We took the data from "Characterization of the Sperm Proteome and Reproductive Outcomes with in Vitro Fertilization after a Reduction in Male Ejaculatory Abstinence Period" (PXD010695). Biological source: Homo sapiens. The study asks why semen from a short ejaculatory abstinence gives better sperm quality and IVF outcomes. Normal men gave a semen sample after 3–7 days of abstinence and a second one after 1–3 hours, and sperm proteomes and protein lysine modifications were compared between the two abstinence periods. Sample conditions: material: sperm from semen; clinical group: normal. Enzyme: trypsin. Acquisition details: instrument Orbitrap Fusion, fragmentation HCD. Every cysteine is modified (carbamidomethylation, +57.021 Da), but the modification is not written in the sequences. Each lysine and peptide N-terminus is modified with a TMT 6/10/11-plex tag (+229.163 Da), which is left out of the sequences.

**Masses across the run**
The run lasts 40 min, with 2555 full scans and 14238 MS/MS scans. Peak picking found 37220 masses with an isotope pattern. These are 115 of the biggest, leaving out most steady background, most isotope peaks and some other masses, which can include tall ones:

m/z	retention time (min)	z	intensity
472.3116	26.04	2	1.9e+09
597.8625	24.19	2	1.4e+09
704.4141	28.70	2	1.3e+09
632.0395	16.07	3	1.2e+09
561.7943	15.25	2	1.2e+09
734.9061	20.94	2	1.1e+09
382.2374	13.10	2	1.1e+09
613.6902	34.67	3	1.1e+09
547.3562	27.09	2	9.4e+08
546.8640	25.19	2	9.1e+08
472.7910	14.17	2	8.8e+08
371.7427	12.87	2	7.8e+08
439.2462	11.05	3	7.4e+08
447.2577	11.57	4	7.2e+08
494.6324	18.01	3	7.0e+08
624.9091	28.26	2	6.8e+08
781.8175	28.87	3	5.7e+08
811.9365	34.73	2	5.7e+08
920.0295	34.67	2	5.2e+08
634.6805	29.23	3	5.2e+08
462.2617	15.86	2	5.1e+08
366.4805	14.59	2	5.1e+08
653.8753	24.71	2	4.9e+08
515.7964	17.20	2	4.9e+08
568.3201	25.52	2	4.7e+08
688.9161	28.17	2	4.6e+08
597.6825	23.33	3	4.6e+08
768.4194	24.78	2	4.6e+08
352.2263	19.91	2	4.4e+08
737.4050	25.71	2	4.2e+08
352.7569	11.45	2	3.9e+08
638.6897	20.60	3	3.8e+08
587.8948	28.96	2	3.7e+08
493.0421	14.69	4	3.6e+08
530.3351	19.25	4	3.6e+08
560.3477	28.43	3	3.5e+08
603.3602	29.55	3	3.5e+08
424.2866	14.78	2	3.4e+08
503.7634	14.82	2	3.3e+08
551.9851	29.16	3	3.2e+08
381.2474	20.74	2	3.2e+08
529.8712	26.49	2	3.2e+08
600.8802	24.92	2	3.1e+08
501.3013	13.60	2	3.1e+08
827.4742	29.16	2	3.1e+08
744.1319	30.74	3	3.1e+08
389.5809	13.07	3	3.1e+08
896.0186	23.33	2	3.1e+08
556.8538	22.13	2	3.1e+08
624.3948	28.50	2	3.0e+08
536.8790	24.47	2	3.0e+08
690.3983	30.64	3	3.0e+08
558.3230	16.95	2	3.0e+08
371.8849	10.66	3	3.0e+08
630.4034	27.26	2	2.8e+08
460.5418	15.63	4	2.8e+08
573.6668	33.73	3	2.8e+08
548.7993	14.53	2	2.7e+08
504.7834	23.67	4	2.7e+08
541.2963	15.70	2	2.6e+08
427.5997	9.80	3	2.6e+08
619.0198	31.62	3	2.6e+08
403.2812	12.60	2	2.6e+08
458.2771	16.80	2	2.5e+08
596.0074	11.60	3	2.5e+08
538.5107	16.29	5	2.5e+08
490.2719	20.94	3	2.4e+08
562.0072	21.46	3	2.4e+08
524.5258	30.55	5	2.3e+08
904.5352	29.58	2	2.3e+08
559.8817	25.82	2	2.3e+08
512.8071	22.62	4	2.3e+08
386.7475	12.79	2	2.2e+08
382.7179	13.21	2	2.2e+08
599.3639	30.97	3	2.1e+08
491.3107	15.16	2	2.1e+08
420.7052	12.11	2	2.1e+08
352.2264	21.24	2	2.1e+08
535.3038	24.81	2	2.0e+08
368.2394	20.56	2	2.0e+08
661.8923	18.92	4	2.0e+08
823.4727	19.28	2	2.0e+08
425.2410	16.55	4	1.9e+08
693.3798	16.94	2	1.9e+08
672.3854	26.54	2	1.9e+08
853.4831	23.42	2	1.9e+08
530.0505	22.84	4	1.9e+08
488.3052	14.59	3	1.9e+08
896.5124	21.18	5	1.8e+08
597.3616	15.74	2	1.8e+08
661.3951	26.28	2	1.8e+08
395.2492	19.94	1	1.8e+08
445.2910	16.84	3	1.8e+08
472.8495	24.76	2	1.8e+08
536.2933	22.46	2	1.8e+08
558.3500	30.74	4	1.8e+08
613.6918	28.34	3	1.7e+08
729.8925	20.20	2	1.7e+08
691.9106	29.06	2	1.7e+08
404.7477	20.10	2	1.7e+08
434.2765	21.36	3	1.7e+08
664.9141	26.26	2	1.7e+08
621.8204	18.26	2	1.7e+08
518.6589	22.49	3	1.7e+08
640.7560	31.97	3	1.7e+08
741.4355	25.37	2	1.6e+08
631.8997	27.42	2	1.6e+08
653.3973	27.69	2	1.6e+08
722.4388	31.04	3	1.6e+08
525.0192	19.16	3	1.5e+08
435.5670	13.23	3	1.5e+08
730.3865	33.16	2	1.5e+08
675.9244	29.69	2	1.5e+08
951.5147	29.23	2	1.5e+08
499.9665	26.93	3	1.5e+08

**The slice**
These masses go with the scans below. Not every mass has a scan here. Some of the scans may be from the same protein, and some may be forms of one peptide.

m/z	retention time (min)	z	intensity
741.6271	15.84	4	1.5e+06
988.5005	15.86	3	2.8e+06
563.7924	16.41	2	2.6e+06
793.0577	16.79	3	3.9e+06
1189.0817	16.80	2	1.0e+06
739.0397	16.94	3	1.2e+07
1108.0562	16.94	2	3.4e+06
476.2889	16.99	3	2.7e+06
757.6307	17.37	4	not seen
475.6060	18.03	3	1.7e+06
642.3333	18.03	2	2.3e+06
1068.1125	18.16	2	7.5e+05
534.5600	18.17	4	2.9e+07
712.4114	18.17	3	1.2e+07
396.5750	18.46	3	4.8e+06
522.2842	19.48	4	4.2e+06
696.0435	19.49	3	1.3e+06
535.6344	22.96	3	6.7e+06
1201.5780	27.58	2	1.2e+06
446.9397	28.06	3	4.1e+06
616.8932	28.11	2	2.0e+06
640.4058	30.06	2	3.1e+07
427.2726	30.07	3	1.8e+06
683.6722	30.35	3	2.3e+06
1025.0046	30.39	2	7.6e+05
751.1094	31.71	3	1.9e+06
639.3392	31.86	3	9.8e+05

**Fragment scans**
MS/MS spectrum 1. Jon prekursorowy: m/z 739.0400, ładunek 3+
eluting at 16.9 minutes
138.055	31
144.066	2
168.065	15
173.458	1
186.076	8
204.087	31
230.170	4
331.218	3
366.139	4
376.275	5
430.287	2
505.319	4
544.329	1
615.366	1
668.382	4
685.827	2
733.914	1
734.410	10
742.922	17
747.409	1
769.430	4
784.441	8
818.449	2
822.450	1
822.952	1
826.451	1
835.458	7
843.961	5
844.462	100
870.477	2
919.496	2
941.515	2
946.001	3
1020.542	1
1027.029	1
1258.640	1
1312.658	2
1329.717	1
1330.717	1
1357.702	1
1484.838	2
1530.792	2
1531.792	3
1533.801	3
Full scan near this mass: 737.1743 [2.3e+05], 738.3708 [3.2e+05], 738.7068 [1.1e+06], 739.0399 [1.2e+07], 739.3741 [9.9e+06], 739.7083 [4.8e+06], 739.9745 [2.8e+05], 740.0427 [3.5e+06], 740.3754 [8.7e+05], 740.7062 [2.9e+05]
Labelled peaks:
y_1 +K 376.28
y_2 +E 505.32
y_3 +Y 668.38
y_4 +T 769.43
y_5 +T 870.48
y_6 +A 941.52
b_1 +T 331.22
b_2 +V 430.29
b_3 +N 544.33
b_4 +A 615.37
oxonium HexNAc fragment 138.06
oxonium HexNAc fragment 144.07
oxonium HexNAc-2H2O 168.07
oxonium HexNAc-H2O 186.08
oxonium HexNAc 204.09
oxonium HexHexNAc 366.14
Y0++ 742.92
Y1++ 844.46
Y2++ 946.00
Y3++ 1027.03
Y0 1484.84
intact tag 230.17
Interpretation: TVN[+730.2644]ATTYEK, 90%

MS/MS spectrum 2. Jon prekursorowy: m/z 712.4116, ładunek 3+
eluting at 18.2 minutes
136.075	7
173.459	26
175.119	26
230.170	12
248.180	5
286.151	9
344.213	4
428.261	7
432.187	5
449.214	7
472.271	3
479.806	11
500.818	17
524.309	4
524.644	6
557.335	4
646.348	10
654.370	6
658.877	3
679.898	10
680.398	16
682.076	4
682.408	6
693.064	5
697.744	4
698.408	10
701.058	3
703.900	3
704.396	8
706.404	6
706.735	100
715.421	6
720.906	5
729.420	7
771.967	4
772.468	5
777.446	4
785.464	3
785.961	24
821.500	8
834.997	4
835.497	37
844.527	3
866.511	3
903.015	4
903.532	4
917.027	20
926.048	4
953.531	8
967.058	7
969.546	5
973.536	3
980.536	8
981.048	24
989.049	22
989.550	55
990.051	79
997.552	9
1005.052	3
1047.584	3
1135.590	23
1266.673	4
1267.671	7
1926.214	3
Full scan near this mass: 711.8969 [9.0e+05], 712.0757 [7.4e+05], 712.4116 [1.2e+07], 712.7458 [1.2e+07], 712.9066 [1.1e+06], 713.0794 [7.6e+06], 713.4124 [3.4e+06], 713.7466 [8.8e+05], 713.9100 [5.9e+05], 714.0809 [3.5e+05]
Labelled peaks:
y_1 +R 175.12
y_9 1135.59
y_10++ +R 646.35
b_3 +KQE 844.53
b_4++ +R 500.82
b_8++ 729.42
b_9++ +L 785.96
b_10++ +V 835.50
b_11++ +Y 917.03
b_12++ +Q 981.05
y_2-NH3 286.15
y_3-NH3 449.21
b_8-NH3++ 720.91
b_9-NH3++ 777.45
parent-H2O+++ 706.40
parent-NH3+++ 706.74
immonium Y 136.08
intact tag 230.17
Interpretation: KQERPCSLLVYQR, 99%

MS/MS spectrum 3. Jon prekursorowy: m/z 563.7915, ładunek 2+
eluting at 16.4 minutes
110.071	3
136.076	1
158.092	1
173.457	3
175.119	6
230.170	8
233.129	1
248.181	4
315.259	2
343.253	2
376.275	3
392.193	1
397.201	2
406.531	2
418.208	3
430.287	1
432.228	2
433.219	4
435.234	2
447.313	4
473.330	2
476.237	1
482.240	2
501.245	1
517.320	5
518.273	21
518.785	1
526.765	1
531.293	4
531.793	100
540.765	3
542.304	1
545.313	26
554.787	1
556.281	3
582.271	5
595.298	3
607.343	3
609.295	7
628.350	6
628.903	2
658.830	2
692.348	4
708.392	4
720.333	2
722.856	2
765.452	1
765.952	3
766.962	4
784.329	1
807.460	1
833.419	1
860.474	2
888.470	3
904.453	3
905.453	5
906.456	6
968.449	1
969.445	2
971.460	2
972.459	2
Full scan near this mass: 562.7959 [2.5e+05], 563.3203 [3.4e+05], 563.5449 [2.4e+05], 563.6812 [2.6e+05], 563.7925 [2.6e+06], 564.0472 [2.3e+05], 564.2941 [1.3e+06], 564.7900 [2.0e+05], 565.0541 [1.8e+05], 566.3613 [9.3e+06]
Labelled peaks:
y_1 +R 175.12
y_3 +PY 435.23
y_4 +M[+15.9949] 582.27
y_6 +SD 784.33
b_1 +L 343.25
b_2 +S 430.29
b_3 +D 545.31
b_4 +M[+15.9949] 692.35
y_1-NH3 158.09
y_3-NH3 418.21
y_4-CH4SO 518.27
y_6-CH4SO 720.33
b_4-CH4SO 628.35
b_6-CH4SO 888.47
a_1 315.26
a_3 517.32
parent-CH4SO++ 531.79
parent-H2O++ 554.79
immonium Y 136.08
intact tag 230.17
Interpretation: LSDM[+15.9949]PYR, 98%

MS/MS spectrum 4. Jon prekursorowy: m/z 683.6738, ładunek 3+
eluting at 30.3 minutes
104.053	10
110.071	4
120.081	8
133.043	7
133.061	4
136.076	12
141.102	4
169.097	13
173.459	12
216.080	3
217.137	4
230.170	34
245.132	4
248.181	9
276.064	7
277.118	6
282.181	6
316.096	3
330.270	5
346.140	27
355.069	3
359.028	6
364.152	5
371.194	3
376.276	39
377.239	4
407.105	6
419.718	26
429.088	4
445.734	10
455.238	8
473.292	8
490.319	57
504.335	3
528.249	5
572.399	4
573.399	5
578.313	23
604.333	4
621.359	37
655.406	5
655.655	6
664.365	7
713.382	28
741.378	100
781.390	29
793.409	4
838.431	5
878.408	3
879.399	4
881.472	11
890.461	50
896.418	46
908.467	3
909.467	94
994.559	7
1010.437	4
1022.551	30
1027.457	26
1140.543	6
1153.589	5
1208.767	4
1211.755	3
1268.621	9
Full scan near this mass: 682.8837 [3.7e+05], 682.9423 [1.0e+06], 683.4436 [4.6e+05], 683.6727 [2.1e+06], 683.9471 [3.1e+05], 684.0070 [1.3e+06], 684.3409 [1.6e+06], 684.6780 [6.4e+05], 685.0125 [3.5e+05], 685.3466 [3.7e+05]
Labelled peaks:
y_1 +K 376.28
y_2 +N 490.32
y_3 +M 621.36
y_4 +C 781.39
y_5 +D 896.42
y_6 +M 1027.46
y_7 +L 1140.54
b_1 +F 377.24
b_4 +SGG 578.31
b_5 +Y 741.38
b_6 +P 838.43
b_7 +A 909.47
b_8 +L 1022.55
b_9 +M 1153.59
b_10 +D 1268.62
y_2-NH3 473.29
y_3-NH3 604.33
y_5-H2O 878.41
y_5-NH3 879.40
y_6-NH3 1010.44
a_5 713.38
a_7 881.47
a_8 994.56
int. PA-CO 141.10
int. PA 169.10
int. LM-CO 217.14
int. LM 245.13
int. DC 276.06
int. PAL 282.18
int. MDC 407.11
int. PALMD 528.25
immonium M 104.05
immonium F 120.08
immonium C(cam) 133.04
immonium Y 136.08
intact tag 230.17
Interpretation: FSGGYPALMDCMNK, 99%

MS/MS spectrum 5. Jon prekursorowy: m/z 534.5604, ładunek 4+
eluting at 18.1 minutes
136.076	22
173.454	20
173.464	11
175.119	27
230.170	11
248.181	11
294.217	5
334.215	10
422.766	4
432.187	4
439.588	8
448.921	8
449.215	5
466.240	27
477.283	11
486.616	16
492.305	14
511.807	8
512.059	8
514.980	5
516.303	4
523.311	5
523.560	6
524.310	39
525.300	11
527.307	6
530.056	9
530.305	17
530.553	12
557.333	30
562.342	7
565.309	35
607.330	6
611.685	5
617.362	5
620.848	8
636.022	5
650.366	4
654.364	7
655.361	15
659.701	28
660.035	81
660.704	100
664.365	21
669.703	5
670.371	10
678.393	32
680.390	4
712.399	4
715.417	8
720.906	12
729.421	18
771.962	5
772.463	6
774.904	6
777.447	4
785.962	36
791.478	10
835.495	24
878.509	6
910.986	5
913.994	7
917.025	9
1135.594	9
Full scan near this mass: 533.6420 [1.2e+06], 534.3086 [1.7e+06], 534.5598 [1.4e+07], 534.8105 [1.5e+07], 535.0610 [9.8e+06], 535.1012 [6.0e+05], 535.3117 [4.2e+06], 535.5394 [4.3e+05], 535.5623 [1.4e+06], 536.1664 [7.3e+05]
Same neutral mass as scan 2, in a different charge state and at about the same time. Shared peaks include that scan's b_8++, b_9++, b_10++, b_11++, y_1 and y_9.
Labelled peaks:
y_1 +R 175.12
y_3 +YQ 466.24
y_4 +V 565.31
y_5 +L 678.39
y_6 +L 791.48
y_7 +S 878.51
y_9 +PC 1135.59
y_12++ +QER 774.90
b_1++ +K 294.22
b_3++ +QE 422.77
b_4+++ +R 334.22
b_7+++ +PCS 448.92
b_8++ +L 729.42
b_8+++ 486.62
b_9++ +L 785.96
b_9+++ 524.31
b_10++ +V 835.50
b_10+++ 557.33
b_11++ +Y 917.03
b_11+++ 611.69
y_3-NH3 449.22
b_4-NH3++ 492.31
b_6-NH3++ 620.85
b_7-NH3++ 664.37
b_8-NH3++ 720.91
b_9-NH3++ 777.45
parent-H2O++++ 530.06
parent-NH3++++ 530.31
immonium Y 136.08
intact tag 230.17
parent-NH3++++ isotope 530.55
Interpretation: KQERPCSLLVYQR, 99%

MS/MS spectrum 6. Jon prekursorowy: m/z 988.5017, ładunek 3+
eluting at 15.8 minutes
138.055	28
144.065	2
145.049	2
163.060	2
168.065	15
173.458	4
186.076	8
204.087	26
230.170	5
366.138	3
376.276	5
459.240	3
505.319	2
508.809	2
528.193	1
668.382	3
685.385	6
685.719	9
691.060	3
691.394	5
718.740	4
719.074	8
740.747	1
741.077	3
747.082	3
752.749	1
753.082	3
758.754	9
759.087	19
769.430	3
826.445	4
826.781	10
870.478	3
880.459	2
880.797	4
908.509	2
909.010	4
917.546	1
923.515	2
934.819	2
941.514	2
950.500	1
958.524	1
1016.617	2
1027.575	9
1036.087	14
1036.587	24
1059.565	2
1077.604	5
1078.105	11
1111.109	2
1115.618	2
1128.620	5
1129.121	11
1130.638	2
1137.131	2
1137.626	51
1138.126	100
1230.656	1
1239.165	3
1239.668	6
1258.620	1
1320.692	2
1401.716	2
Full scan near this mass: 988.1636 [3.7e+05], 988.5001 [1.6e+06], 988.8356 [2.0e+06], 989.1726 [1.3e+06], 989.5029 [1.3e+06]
Labelled peaks:
y_1 +K 376.28
y_2 +E 505.32
y_3 +Y 668.38
y_4 +T 769.43
y_5 +T 870.48
y_6 +A 941.51
b_2 +ND 459.24
b_4 +KT 917.55
b_5 +V 1016.62
b_5++ 508.81
oxonium HexNAc fragment 138.06
oxonium HexNAc fragment 144.07
oxonium HexNAc-2H2O 168.07
oxonium HexNAc-H2O 186.08
oxonium HexNAc 204.09
oxonium HexHexNAc 366.14
oxonium Hex2HexNAc 528.19
Y0+++ 691.06
Y1+++ 758.75
Y2+++ 826.45
Y3+++ 880.46
Y0++ 1036.09
Y1++ 1137.63
Y2++ 1239.17
intact tag 230.17
Y0+++ isotope 691.39
Y1+++ isotope 759.09
Y3+++ isotope 880.80
Y0++ isotope 1036.59
Y1++ isotope 1138.13
Y2++ isotope 1239.67
Interpretation: NDKTVN[+892.3172]ATTYEK, 90%

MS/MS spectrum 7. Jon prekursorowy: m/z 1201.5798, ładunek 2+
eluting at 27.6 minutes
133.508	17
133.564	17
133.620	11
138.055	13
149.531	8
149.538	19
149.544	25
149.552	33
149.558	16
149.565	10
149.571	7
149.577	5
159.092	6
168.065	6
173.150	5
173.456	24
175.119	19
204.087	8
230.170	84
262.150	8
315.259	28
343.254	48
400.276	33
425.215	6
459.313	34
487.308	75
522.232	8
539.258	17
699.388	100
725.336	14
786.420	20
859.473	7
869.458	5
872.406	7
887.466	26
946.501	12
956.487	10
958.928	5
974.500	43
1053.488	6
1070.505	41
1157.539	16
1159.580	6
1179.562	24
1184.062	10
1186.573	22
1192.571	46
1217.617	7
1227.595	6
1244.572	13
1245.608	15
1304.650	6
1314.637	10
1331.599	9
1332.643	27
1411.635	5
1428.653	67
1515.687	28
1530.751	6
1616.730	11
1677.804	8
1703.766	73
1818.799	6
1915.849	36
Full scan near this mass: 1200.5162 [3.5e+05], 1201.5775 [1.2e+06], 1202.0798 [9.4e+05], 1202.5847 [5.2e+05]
Labelled peaks:
y_1 +R 175.12
y_2 +S 262.15
y_3 +Y 425.22
y_4 +N 539.26
y_5 +W 725.34
y_6 +F 872.41
y_8 +PT 1070.51
y_9 +S 1157.54
y_10 +S 1244.57
y_11 +S 1331.60
y_12 +P 1428.65
y_13 +S 1515.69
y_14 +T 1616.73
y_15 +S 1703.77
y_16 +D 1818.80
y_17 +P 1915.85
b_1 +L 343.25
b_2 +G 400.28
b_3 +S 487.31
b_5 +PD 699.39
b_6 +S 786.42
b_7 +T 887.47
b_8 +S 974.50
b_11 +PSS 1245.61
b_12 +S 1332.64
b_14 +PT 1530.75
b_15 +F 1677.80
y_4-NH3 522.23
y_8-NH3 1053.49
y_12-NH3 1411.64
b_7-H2O 869.46
b_8-H2O 956.49
b_11-H2O 1227.60
b_12-H2O 1314.64
a_1 315.26
a_3 459.31
a_7 859.47
a_8 946.50
a_11 1217.62
a_12 1304.65
parent-H2O++ 1192.57
immonium W 159.09
intact tag 230.17
Interpretation: LGSPDSTSPSSSPTFWNYSR, 99%

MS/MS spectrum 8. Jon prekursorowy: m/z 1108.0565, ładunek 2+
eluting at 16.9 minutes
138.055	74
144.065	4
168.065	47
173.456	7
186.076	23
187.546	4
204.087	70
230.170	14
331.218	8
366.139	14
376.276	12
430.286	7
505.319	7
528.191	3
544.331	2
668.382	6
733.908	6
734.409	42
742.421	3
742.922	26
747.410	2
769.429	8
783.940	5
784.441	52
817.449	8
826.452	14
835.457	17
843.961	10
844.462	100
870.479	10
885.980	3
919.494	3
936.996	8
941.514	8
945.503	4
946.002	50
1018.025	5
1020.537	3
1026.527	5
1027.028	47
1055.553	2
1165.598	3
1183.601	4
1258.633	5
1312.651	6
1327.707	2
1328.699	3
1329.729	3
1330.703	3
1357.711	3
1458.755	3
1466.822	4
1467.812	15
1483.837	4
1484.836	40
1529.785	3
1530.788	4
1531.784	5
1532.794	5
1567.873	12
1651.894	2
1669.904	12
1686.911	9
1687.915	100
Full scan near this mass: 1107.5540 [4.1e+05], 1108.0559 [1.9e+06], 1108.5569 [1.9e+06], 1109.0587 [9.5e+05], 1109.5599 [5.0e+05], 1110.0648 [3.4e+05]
Labelled peaks:
y_1 +K 376.28
y_2 +E 505.32
y_3 +Y 668.38
y_4 +T 769.43
y_5 +T 870.48
y_6 +A 941.51
y_7 +N 1055.55
b_1 +T 331.22
b_2 +V 430.29
b_3 +N 544.33
oxonium HexNAc fragment 138.06
oxonium HexNAc fragment 144.07
oxonium HexNAc-2H2O 168.07
oxonium HexNAc-H2O 186.08
oxonium HexNAc 204.09
oxonium HexHexNAc 366.14
oxonium Hex2HexNAc 528.19
Y0++ 742.92
Y1++ 844.46
Y2++ 946.00
Y3++ 1027.03
Y0 1484.84
Y1 1687.92
intact tag 230.17
Interpretation: TVN[+730.2644]ATTYEK, 90%

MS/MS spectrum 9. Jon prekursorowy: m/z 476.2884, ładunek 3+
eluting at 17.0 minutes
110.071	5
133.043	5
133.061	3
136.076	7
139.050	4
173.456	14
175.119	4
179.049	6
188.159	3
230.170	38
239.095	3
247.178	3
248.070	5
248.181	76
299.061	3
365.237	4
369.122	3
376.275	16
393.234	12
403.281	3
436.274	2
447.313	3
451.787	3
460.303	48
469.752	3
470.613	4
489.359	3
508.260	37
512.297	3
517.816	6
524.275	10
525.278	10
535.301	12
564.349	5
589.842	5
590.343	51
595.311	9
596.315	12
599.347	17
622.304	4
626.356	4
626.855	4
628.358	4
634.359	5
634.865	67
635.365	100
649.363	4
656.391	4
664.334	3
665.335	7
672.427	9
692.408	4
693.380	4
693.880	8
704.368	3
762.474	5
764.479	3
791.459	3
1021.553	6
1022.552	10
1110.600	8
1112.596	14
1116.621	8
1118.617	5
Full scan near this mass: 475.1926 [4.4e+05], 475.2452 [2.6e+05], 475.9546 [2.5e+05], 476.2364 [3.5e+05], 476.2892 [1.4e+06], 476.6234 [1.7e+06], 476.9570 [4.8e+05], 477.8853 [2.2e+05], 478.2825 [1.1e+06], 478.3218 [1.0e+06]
Labelled peaks: no assignments
Interpretation: no confident match

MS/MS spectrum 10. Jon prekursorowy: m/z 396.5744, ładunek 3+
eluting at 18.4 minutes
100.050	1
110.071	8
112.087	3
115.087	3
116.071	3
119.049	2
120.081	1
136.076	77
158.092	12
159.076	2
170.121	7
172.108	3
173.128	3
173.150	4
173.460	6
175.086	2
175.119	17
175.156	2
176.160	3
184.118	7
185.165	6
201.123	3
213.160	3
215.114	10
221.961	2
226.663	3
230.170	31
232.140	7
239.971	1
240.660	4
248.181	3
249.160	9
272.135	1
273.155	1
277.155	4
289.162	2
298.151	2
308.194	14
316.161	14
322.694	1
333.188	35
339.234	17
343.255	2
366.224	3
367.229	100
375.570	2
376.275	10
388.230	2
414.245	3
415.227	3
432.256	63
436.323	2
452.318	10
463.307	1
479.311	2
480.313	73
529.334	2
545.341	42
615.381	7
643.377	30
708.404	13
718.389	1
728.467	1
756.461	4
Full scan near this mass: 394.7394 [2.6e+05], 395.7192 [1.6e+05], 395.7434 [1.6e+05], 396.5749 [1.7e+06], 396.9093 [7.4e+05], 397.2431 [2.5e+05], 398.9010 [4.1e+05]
Labelled peaks:
y_1 +R 175.12
y_2 +G 232.14
y_3 +T 333.19
y_4 +V 432.26
y_5 +I 545.34
y_6 +Y 708.40
b_1 +H 367.23
b_1++ 184.12
b_2 +L 480.31
b_2++ 240.66
b_3 +Y 643.38
b_4 +I 756.46
y_1-NH3 158.09
y_2-NH3 215.11
y_3-NH3 316.16
y_4-H2O 414.25
y_4-NH3 415.23
a_1 339.23
a_2 452.32
a_3 615.38
a_4 728.47
int. TG 159.08
int. VT-CO 173.13
int. IV-CO 185.17
int. VT 201.12
int. IV 213.16
int. LY-CO 249.16
int. LY 277.16
immonium H 110.07
immonium R-NH3 112.09
immonium Y 136.08
intact tag 230.17
Interpretation: HLYIVTGR, 99%

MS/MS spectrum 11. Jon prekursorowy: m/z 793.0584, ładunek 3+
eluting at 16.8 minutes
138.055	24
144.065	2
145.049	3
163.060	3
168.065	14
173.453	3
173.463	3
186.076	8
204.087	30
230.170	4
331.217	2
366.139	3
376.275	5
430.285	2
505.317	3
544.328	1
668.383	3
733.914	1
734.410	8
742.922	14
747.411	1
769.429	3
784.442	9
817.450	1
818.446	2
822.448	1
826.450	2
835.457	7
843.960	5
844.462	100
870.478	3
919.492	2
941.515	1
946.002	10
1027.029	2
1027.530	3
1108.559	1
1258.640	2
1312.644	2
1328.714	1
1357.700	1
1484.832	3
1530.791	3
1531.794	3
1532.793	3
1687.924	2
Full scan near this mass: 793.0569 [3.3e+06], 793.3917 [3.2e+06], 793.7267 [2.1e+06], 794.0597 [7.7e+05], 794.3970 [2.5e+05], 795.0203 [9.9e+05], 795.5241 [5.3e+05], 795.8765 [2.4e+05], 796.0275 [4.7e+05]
Labelled peaks:
y_1 +K 376.28
y_2 +E 505.32
y_3 +Y 668.38
y_4 +T 769.43
y_5 +T 870.48
y_6 +A 941.52
b_1 +T 331.22
b_2 +V 430.29
b_3 +N 544.33
oxonium HexNAc fragment 138.06
oxonium HexNAc fragment 144.07
oxonium HexNAc-2H2O 168.07
oxonium HexNAc-H2O 186.08
oxonium HexNAc 204.09
oxonium HexHexNAc 366.14
Y0++ 742.92
Y1++ 844.46
Y2++ 946.00
Y3++ 1027.03
Y0 1484.83
Y1 1687.92
intact tag 230.17
Y3++ isotope 1027.53
Interpretation: TVN[+892.3172]ATTYEK, 90%

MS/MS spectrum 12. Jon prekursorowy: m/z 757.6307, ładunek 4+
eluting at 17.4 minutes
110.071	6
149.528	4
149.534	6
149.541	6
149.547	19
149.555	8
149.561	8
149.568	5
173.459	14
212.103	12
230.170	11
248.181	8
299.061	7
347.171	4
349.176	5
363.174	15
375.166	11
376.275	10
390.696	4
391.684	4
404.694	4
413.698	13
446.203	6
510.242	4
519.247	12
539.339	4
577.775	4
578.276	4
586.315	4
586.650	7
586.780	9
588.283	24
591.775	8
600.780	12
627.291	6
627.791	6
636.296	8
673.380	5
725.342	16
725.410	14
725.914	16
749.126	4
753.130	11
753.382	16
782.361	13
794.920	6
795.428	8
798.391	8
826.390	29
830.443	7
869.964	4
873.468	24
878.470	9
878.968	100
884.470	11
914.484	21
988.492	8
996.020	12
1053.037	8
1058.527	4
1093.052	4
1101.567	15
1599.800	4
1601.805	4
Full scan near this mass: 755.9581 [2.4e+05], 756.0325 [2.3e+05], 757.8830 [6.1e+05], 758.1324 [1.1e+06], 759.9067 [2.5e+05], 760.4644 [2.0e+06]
Labelled peaks:
y_1 +K 376.28
y_2 +Y 539.34
y_5 +GNY 873.47
y_6 +N[+0.9840] 988.49
y_7++ +K 673.38
y_9++ +NE 794.92
y_10++ +A 830.44
y_11++ +P 878.97
y_11+++ 586.32
y_12++ +A 914.48
y_13++ +Y 996.02
y_14++ +N 1053.04
y_15++ +P 1101.57
b_3 +NED 588.28
b_4 +H 725.34
b_4++ 363.17
b_5 +T 826.39
b_5++ 413.70
b_7++ +PN 519.25
b_8++ +Y 600.78
b_9++ +A 636.30
y_11-H2O++ 869.96
y_15-NH3++ 1093.05
b_5-H2O++ 404.69
b_7-H2O++ 510.24
b_8-H2O++ 591.78
b_9-H2O++ 627.29
a_5 798.39
parent-H2O++++ 753.13
parent-NH3++++ 753.38
int. PN 212.10
int. PNY 375.17
int. PNYA 446.20
int. PANEKN[+0.9840] 884.47
immonium H 110.07
intact tag 230.17
y_11+++ isotope 586.65
b_9-H2O++ isotope 627.79
y_9++ isotope 795.43
Interpretation: NEDHTPNYAPANEKN[+0.9840]GNYYK, 98%

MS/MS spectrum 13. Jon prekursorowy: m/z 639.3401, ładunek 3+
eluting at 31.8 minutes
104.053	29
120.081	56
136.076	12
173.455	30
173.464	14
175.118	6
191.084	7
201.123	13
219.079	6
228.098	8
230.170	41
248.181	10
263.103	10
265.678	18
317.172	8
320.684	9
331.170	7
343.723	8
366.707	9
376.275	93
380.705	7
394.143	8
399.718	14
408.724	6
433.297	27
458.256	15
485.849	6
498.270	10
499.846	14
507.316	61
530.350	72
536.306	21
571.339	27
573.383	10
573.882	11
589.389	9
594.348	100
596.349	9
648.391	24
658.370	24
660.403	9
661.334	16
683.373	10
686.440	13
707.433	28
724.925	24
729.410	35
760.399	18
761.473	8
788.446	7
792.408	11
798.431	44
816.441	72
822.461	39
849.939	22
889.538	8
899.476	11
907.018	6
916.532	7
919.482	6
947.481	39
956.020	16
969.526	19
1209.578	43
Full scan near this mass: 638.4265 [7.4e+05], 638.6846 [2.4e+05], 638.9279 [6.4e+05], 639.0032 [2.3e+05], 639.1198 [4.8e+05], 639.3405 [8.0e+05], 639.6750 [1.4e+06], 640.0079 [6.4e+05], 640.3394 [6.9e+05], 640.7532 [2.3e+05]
Labelled peaks:
y_1 +K 376.28
y_2 +M 507.32
y_3 +S 594.35
y_4 +L 707.43
y_5 +D 822.46
y_6 +F 969.53
b_2 +NN 458.26
b_3 +L 571.34
b_4 +S 658.37
b_5 +A 729.41
b_6 +S 816.44
b_7 +M 947.48
b_9 +FD 1209.58
b_6-H2O 798.43
a_6 788.45
a_7 919.48
int. SM-CO 191.08
int. LS 201.12
int. SM 219.08
int. FD 263.10
int. MFD 394.14
immonium M 104.05
immonium F 120.08
intact tag 230.17
Interpretation: NNLSASMFDLSMK, 99%

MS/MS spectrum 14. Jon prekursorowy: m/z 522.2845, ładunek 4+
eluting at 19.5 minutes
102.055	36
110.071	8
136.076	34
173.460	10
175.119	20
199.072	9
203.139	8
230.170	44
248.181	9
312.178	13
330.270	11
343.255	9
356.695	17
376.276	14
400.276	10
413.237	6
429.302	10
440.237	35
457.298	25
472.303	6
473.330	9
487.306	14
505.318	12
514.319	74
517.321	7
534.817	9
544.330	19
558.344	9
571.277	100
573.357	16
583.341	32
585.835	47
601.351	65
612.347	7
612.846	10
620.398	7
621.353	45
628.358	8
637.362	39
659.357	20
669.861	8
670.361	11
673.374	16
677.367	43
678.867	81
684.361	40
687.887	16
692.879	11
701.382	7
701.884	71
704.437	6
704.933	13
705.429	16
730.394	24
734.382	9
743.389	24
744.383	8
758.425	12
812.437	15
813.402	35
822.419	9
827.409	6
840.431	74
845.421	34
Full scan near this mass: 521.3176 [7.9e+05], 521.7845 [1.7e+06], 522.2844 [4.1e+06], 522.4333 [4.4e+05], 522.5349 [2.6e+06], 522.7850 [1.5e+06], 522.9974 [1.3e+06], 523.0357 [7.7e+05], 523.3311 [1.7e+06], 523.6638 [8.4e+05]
Labelled peaks:
y_1 +R 175.12
y_2 +H 312.18
y_3 +Q 440.24
y_4 +M 571.28
y_5 +I 684.36
y_6 +E 813.40
y_7++ +K 585.84
y_8++ +A 621.35
y_9++ +D 678.87
y_10++ +E 743.39
b_1 +L 343.26
b_2 +G 400.28
b_3 +G 457.30
b_4 +G 514.32
b_5 +S 601.35
b_6 +E 730.39
b_7 +D 845.42
b_9++ +AK 637.36
b_10++ +E 701.88
b_11++ +I 758.43
y_8-H2O++ 612.35
y_8-NH3++ 612.85
y_9-H2O++ 669.86
y_10-H2O++ 734.38
b_5-H2O 583.34
b_7-H2O 827.41
b_9-H2O++ 628.36
b_10-H2O++ 692.88
a_3 429.30
a_5 573.36
int. KE 487.31
int. DAK 544.33
int. AKE 558.34
int. EDAK 673.37
immonium E 102.06
immonium H 110.07
intact tag 230.17
y_9-H2O++ isotope 670.36
Interpretation: LGGGSEDAKEIMQHR, 99%

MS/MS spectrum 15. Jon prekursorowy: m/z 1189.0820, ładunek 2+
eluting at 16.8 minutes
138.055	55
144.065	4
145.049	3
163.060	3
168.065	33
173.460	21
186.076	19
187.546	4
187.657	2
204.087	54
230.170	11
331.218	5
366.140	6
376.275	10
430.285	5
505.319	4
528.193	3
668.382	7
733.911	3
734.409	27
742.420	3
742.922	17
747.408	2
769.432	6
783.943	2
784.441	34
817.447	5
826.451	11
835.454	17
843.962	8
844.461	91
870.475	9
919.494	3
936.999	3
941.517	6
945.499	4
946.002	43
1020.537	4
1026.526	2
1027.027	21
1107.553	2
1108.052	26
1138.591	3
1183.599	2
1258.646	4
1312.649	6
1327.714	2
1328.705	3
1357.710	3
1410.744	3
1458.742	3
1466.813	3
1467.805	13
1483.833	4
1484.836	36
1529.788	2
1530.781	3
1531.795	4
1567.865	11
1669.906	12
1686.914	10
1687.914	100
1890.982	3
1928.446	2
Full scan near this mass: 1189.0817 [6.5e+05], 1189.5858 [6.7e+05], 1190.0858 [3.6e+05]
Labelled peaks:
y_1 +K 376.28
y_2 +E 505.32
y_3 +Y 668.38
y_4 +T 769.43
y_5 +T 870.48
y_6 +A 941.52
b_1 +T 331.22
b_2 +V 430.29
oxonium HexNAc fragment 138.06
oxonium HexNAc fragment 144.07
oxonium HexNAc-2H2O 168.07
oxonium HexNAc-H2O 186.08
oxonium HexNAc 204.09
oxonium HexHexNAc 366.14
oxonium Hex2HexNAc 528.19
Y0++ 742.92
Y1++ 844.46
Y2++ 946.00
Y3++ 1027.03
Y4++ 1108.05
Y0 1484.84
Y1 1687.91
Y2 1890.98
intact tag 230.17
Interpretation: TVN[+892.3172]ATTYEK, 90%

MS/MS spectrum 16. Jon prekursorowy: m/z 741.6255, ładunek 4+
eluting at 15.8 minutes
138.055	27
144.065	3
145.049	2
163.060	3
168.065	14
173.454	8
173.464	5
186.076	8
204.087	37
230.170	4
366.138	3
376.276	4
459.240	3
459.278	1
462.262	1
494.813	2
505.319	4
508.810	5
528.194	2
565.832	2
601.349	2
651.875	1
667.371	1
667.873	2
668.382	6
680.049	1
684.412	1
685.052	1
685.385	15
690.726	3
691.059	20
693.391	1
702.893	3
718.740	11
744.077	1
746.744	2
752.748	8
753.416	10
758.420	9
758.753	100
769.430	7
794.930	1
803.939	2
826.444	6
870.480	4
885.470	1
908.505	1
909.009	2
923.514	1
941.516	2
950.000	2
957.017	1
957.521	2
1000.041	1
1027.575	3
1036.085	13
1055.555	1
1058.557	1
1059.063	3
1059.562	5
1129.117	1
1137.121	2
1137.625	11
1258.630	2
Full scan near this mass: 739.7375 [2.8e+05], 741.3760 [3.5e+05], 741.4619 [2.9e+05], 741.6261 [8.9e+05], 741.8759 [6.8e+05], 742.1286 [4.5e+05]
Labelled peaks:
y_1 +K 376.28
y_2 +E 505.32
y_3 +Y 668.38
y_4 +T 769.43
y_5 +T 870.48
y_6 +A 941.52
y_7 +N 1055.56
b_2 +ND 459.24
b_4++ +KT 459.28
b_5++ +V 508.81
b_6++ +N 565.83
b_7++ +A 601.35
b_8++ +T 651.88
b_9-H2O++ 693.39
oxonium HexNAc fragment 138.06
oxonium HexNAc fragment 144.07
oxonium HexNAc-2H2O 168.07
oxonium HexNAc-H2O 186.08
oxonium HexNAc 204.09
oxonium HexHexNAc 366.14
oxonium Hex2HexNAc 528.19
Y0+++ 691.06
Y1+++ 758.75
Y2+++ 826.44
Y0++ 1036.09
Y1++ 1137.63
intact tag 230.17
Interpretation: NDKTVN[+892.3172]ATTYEK, 90%

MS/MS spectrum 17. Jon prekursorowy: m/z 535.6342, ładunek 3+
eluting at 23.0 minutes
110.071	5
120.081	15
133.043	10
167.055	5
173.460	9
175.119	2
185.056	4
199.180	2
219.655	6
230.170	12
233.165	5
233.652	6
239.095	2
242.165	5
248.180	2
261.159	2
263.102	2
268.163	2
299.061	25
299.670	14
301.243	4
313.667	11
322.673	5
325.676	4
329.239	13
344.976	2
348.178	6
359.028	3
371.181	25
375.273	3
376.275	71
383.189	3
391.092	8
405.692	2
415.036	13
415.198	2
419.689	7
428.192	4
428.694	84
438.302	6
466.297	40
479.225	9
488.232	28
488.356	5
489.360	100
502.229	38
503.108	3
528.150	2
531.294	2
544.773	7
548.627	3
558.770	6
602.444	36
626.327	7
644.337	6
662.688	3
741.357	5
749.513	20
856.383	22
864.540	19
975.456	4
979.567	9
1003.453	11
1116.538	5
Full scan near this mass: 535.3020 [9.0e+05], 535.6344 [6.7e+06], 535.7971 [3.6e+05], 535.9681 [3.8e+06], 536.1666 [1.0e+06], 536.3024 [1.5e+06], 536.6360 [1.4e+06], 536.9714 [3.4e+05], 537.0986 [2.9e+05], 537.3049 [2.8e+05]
Labelled peaks:
y_1 +K 376.28
y_2 +I 489.36
y_3 +L 602.44
y_4 +F 749.51
y_5 +D 864.54
y_6 +N[+0.9840] 979.57
b_1 +V 329.24
b_2 +H 466.30
b_2++ 233.65
b_3 +C 626.33
b_3++ 313.67
b_4 +N[+0.9840] 741.36
b_4++ 371.18
b_5 +D 856.38
b_5++ 428.69
b_6 +F 1003.45
b_6++ 502.23
b_7 +L 1116.54
b_7++ 558.77
b_5-H2O++ 419.69
a_1 301.24
a_2 438.30
a_6 975.46
int. FL-CO 233.17
int. FL 261.16
int. DF 263.10
int. CN[+0.9840]D 391.09
int. HCN[+0.9840]D 528.15
immonium H 110.07
immonium F 120.08
immonium C(cam) 133.04
intact tag 230.17
Interpretation: VHCN[+0.9840]DFLIK, 99%

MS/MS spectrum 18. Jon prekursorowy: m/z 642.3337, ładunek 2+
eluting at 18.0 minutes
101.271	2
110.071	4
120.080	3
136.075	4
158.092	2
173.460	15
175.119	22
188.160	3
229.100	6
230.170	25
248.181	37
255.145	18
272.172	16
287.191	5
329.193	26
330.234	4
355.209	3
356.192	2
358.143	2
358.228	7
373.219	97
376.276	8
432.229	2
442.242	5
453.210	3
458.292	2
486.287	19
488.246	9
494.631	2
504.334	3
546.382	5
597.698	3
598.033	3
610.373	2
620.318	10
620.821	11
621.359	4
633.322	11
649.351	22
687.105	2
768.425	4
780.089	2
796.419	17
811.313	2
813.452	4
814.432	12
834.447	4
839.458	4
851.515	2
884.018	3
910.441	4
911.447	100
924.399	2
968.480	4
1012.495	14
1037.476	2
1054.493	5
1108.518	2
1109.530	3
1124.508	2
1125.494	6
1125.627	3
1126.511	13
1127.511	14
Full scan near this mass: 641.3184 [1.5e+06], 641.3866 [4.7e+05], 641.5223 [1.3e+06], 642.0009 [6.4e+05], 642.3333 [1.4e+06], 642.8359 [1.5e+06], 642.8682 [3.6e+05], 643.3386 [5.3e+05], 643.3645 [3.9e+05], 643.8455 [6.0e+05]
Labelled peaks:
y_1 +R 175.12
y_2 +P 272.17
y_3 +T 373.22
y_4 +N[+0.9840] 488.25
b_1 +G 287.19
b_2 +A 358.23
b_3 +Q 486.29
b_4 +Y 649.35
b_5 +F 796.42
b_6 +N[+0.9840] 911.45
b_7 +T 1012.50
y_1-NH3 158.09
y_2-NH3 255.15
y_3-H2O 355.21
y_3-NH3 356.19
a_2 330.23
a_3 458.29
a_4 621.36
a_5 768.43
parent-H2O++ 633.32
immonium F 120.08
immonium Y 136.08
intact tag 230.17
Interpretation: GAQYFN[+0.9840]TPR, 99%

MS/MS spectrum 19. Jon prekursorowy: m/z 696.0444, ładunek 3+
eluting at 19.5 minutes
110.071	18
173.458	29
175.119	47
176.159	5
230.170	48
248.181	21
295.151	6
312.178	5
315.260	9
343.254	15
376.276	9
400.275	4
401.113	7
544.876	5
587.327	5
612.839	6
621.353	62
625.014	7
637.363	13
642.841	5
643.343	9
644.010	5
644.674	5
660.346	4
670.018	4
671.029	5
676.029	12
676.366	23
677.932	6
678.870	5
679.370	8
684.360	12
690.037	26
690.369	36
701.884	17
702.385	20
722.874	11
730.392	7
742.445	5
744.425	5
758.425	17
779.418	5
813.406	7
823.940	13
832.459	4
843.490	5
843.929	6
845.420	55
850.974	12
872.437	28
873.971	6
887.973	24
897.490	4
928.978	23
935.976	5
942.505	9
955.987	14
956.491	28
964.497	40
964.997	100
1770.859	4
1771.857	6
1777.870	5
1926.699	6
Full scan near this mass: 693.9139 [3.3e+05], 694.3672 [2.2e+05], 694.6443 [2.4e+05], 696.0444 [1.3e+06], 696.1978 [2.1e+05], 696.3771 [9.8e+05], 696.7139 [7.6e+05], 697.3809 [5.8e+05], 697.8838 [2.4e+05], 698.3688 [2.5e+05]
Same neutral mass as scan 14, at another charge and at about the same time. Recurring here: scan 14's b_10++, b_11++, y_1, y_2, y_5, y_6, y_8++ and y_9++.
Labelled peaks:
y_1 +R 175.12
y_2 +H 312.18
y_5 +IMQ 684.36
y_6 +E 813.41
y_8++ +AK 621.35
y_9++ +D 678.87
y_13++ 843.93
y_14++ +G 872.44
b_1 +L 343.25
b_2 +G 400.28
b_6 730.39
b_7 +D 845.42
b_9++ +AK 637.36
b_10++ +E 701.88
b_11++ +I 758.43
b_12++ +M 823.94
b_13++ +Q 887.97
y_2-NH3 295.15
y_8-NH3++ 612.84
a_1 315.26
parent-H2O+++ 690.04
parent-NH3+++ 690.37
immonium H 110.07
intact tag 230.17
y_9++ isotope 679.37
b_10++ isotope 702.39
Interpretation: LGGGSEDAKEIMQHR, 99%

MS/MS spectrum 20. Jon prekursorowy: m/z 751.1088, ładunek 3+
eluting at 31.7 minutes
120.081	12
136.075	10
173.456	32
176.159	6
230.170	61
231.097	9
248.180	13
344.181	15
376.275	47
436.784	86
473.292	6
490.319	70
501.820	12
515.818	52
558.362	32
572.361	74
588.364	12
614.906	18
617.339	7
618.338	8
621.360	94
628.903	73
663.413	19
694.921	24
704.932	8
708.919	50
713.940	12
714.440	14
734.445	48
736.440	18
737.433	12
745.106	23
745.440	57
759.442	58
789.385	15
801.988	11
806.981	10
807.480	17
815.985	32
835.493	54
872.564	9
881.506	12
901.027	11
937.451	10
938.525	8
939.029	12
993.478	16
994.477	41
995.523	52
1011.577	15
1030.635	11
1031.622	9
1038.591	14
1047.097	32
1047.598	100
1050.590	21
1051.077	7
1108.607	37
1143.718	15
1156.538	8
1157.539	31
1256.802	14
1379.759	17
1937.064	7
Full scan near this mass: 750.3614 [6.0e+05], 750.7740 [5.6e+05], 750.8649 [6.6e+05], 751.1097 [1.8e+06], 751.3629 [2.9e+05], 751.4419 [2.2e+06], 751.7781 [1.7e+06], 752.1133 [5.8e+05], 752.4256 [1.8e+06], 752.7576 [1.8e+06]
Labelled peaks:
y_1 +K 376.28
y_2 +N 490.32
y_3 +M 621.36
y_4 +L 734.45
y_5 +T 835.49
y_6 +C 995.52
y_7 +L 1108.61
y_10 +GTI 1379.76
b_4 872.56
b_4++ 436.78
b_6 +GT 1030.64
b_6++ 515.82
b_7 +I 1143.72
b_7++ 572.36
b_8 +L 1256.80
b_8++ 628.90
b_9++ +C 708.92
b_10++ +T 759.44
b_11++ +L 815.99
b_12++ +M 881.51
b_13++ +N 938.53
y_2-NH3 473.29
b_11-H2O++ 806.98
parent-H2O+++ 745.11
parent-NH3+++ 745.44
intact tag 230.17
b_11-H2O++ isotope 807.48
b_13++ isotope 939.03
Interpretation: GLKDGTILCTLMNK, 99%

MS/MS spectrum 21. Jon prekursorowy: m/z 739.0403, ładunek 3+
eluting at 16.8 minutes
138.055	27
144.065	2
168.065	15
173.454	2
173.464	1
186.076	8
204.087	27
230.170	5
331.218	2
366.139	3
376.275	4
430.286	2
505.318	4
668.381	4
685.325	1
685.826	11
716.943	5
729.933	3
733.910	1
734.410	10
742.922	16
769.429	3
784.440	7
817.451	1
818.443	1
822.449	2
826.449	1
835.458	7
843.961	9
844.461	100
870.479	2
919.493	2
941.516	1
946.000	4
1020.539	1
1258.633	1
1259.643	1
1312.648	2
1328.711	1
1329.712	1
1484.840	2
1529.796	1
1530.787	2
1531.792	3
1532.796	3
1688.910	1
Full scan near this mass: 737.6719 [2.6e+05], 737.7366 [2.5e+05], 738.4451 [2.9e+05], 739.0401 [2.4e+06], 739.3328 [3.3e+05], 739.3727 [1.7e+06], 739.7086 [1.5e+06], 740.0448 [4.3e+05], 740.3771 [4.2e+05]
Labelled peaks:
y_1 +K 376.28
y_2 +E 505.32
y_3 +Y 668.38
y_4 +T 769.43
y_5 +T 870.48
y_6 +A 941.52
b_1 +T 331.22
b_2 +V 430.29
oxonium HexNAc fragment 138.06
oxonium HexNAc fragment 144.07
oxonium HexNAc-2H2O 168.07
oxonium HexNAc-H2O 186.08
oxonium HexNAc 204.09
oxonium HexHexNAc 366.14
Y0++ 742.92
Y1++ 844.46
Y2++ 946.00
Y0 1484.84
intact tag 230.17
Interpretation: TVN[+730.2644]ATTYEK, 90%

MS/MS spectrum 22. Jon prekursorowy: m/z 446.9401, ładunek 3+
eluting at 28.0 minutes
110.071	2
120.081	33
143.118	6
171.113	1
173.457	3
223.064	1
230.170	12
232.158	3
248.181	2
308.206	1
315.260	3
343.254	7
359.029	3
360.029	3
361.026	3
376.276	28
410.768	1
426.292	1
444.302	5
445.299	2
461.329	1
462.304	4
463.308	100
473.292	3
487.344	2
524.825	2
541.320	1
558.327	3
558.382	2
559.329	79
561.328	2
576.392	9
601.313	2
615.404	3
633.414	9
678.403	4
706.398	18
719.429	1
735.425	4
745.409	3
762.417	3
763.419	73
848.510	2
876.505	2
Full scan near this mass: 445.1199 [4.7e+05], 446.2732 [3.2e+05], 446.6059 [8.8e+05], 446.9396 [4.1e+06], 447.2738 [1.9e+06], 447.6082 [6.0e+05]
Labelled peaks:
y_1 +K 376.28
y_2 +S 463.31
y_2++ 232.16
y_3 +L 576.39
y_4 +G 633.41
b_1 +L 343.25
b_2 +T 444.30
b_3 +D 559.33
b_4 +F 706.40
b_5 +G 763.42
b_6 +L 876.51
y_2-H2O 445.30
y_3-H2O 558.38
y_4-H2O 615.40
y_4-H2O++ 308.21
b_2-H2O 426.29
b_3-H2O 541.32
b_5-H2O 745.41
a_1 315.26
a_4 678.40
a_5 735.43
a_6 848.51
int. GL-CO 143.12
int. GL 171.11
immonium F 120.08
intact tag 230.17
Interpretation: LTDFGLSK, 60%; else ITDFGLSK, 35%

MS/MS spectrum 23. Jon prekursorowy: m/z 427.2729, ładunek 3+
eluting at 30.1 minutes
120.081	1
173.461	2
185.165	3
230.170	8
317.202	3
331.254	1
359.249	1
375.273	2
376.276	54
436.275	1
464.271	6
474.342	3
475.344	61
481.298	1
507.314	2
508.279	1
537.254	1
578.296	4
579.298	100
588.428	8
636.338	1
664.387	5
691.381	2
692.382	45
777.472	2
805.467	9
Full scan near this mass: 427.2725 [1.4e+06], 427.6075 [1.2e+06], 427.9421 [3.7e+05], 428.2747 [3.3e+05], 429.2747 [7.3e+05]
Labelled peaks:
y_1 +K 376.28
y_2 +V 475.34
y_3 +L 588.43
b_1 +S 317.20
b_2 +F 464.27
b_3 +D 579.30
b_4 +L 692.38
b_5 +L 805.47
y_1-NH3 359.25
a_2 436.28
a_4 664.39
a_5 777.47
immonium F 120.08
intact tag 230.17
Interpretation: SFDLLVK, 99%

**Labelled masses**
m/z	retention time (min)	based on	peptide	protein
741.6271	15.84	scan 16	NDKTVN[+892.3172]ATTYEK	EQTN
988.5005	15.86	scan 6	NDKTVN[+892.3172]ATTYEK	EQTN
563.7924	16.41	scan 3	LSDM[+15.9949]PYR	CCIN
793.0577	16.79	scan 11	TVN[+892.3172]ATTYEK	EQTN
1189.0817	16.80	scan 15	TVN[+892.3172]ATTYEK	EQTN
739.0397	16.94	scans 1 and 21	TVN[+730.2644]ATTYEK	EQTN
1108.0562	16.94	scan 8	TVN[+730.2644]ATTYEK	EQTN
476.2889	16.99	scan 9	unknown	-
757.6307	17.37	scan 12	NEDHTPNYAPANEKN[+0.9840]GNYYK	EQTN
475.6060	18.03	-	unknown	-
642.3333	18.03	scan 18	GAQYFN[+0.9840]TPR	CCIN
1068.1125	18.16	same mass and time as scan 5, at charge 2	KQERPCSLLVYQR	CCIN
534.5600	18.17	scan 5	KQERPCSLLVYQR	CCIN
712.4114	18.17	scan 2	KQERPCSLLVYQR	CCIN
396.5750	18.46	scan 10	HLYIVTGR	CCIN
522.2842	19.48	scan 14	LGGGSEDAKEIMQHR	AKT1
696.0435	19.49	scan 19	LGGGSEDAKEIMQHR	AKT1
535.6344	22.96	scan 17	VHCN[+0.9840]DFLIK	CCIN
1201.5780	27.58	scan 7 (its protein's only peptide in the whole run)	LGSPDSTSPSSSPTFWNYSR	TMEM209 (rests on one peptide)
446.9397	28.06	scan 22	LTDFGLSK (I or L uncertain)	RPS6KA1 (or a close relative)
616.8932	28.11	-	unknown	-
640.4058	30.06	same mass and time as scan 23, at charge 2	SFDLLVK	CACYBP
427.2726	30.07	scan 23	SFDLLVK	CACYBP
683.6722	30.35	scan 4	FSGGYPALMDCMNK	NIPSNAP1
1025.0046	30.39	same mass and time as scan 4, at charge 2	FSGGYPALMDCMNK	NIPSNAP1
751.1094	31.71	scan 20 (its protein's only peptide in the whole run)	GLKDGTILCTLMNK	CNN2 (rests on one peptide)
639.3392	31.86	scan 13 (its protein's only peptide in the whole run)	NNLSASMFDLSMK	RAB11FIP5 (rests on one peptide)

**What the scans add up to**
- Scans 1, 6, 8, 11, 12, 15, 16 and 21: 3 peptides of Equatorin (EQTN, Q9NQ60). These scans cover residues 44-63 and 96-107 of its 294 residues.
- Scans 2, 3, 5, 10, 17 and 18: 5 peptides of Calicin (CCIN, Q13939). These scans cover residues 107-115, 118-126, 261-273, 310-316 and 425-432 of its 588 residues.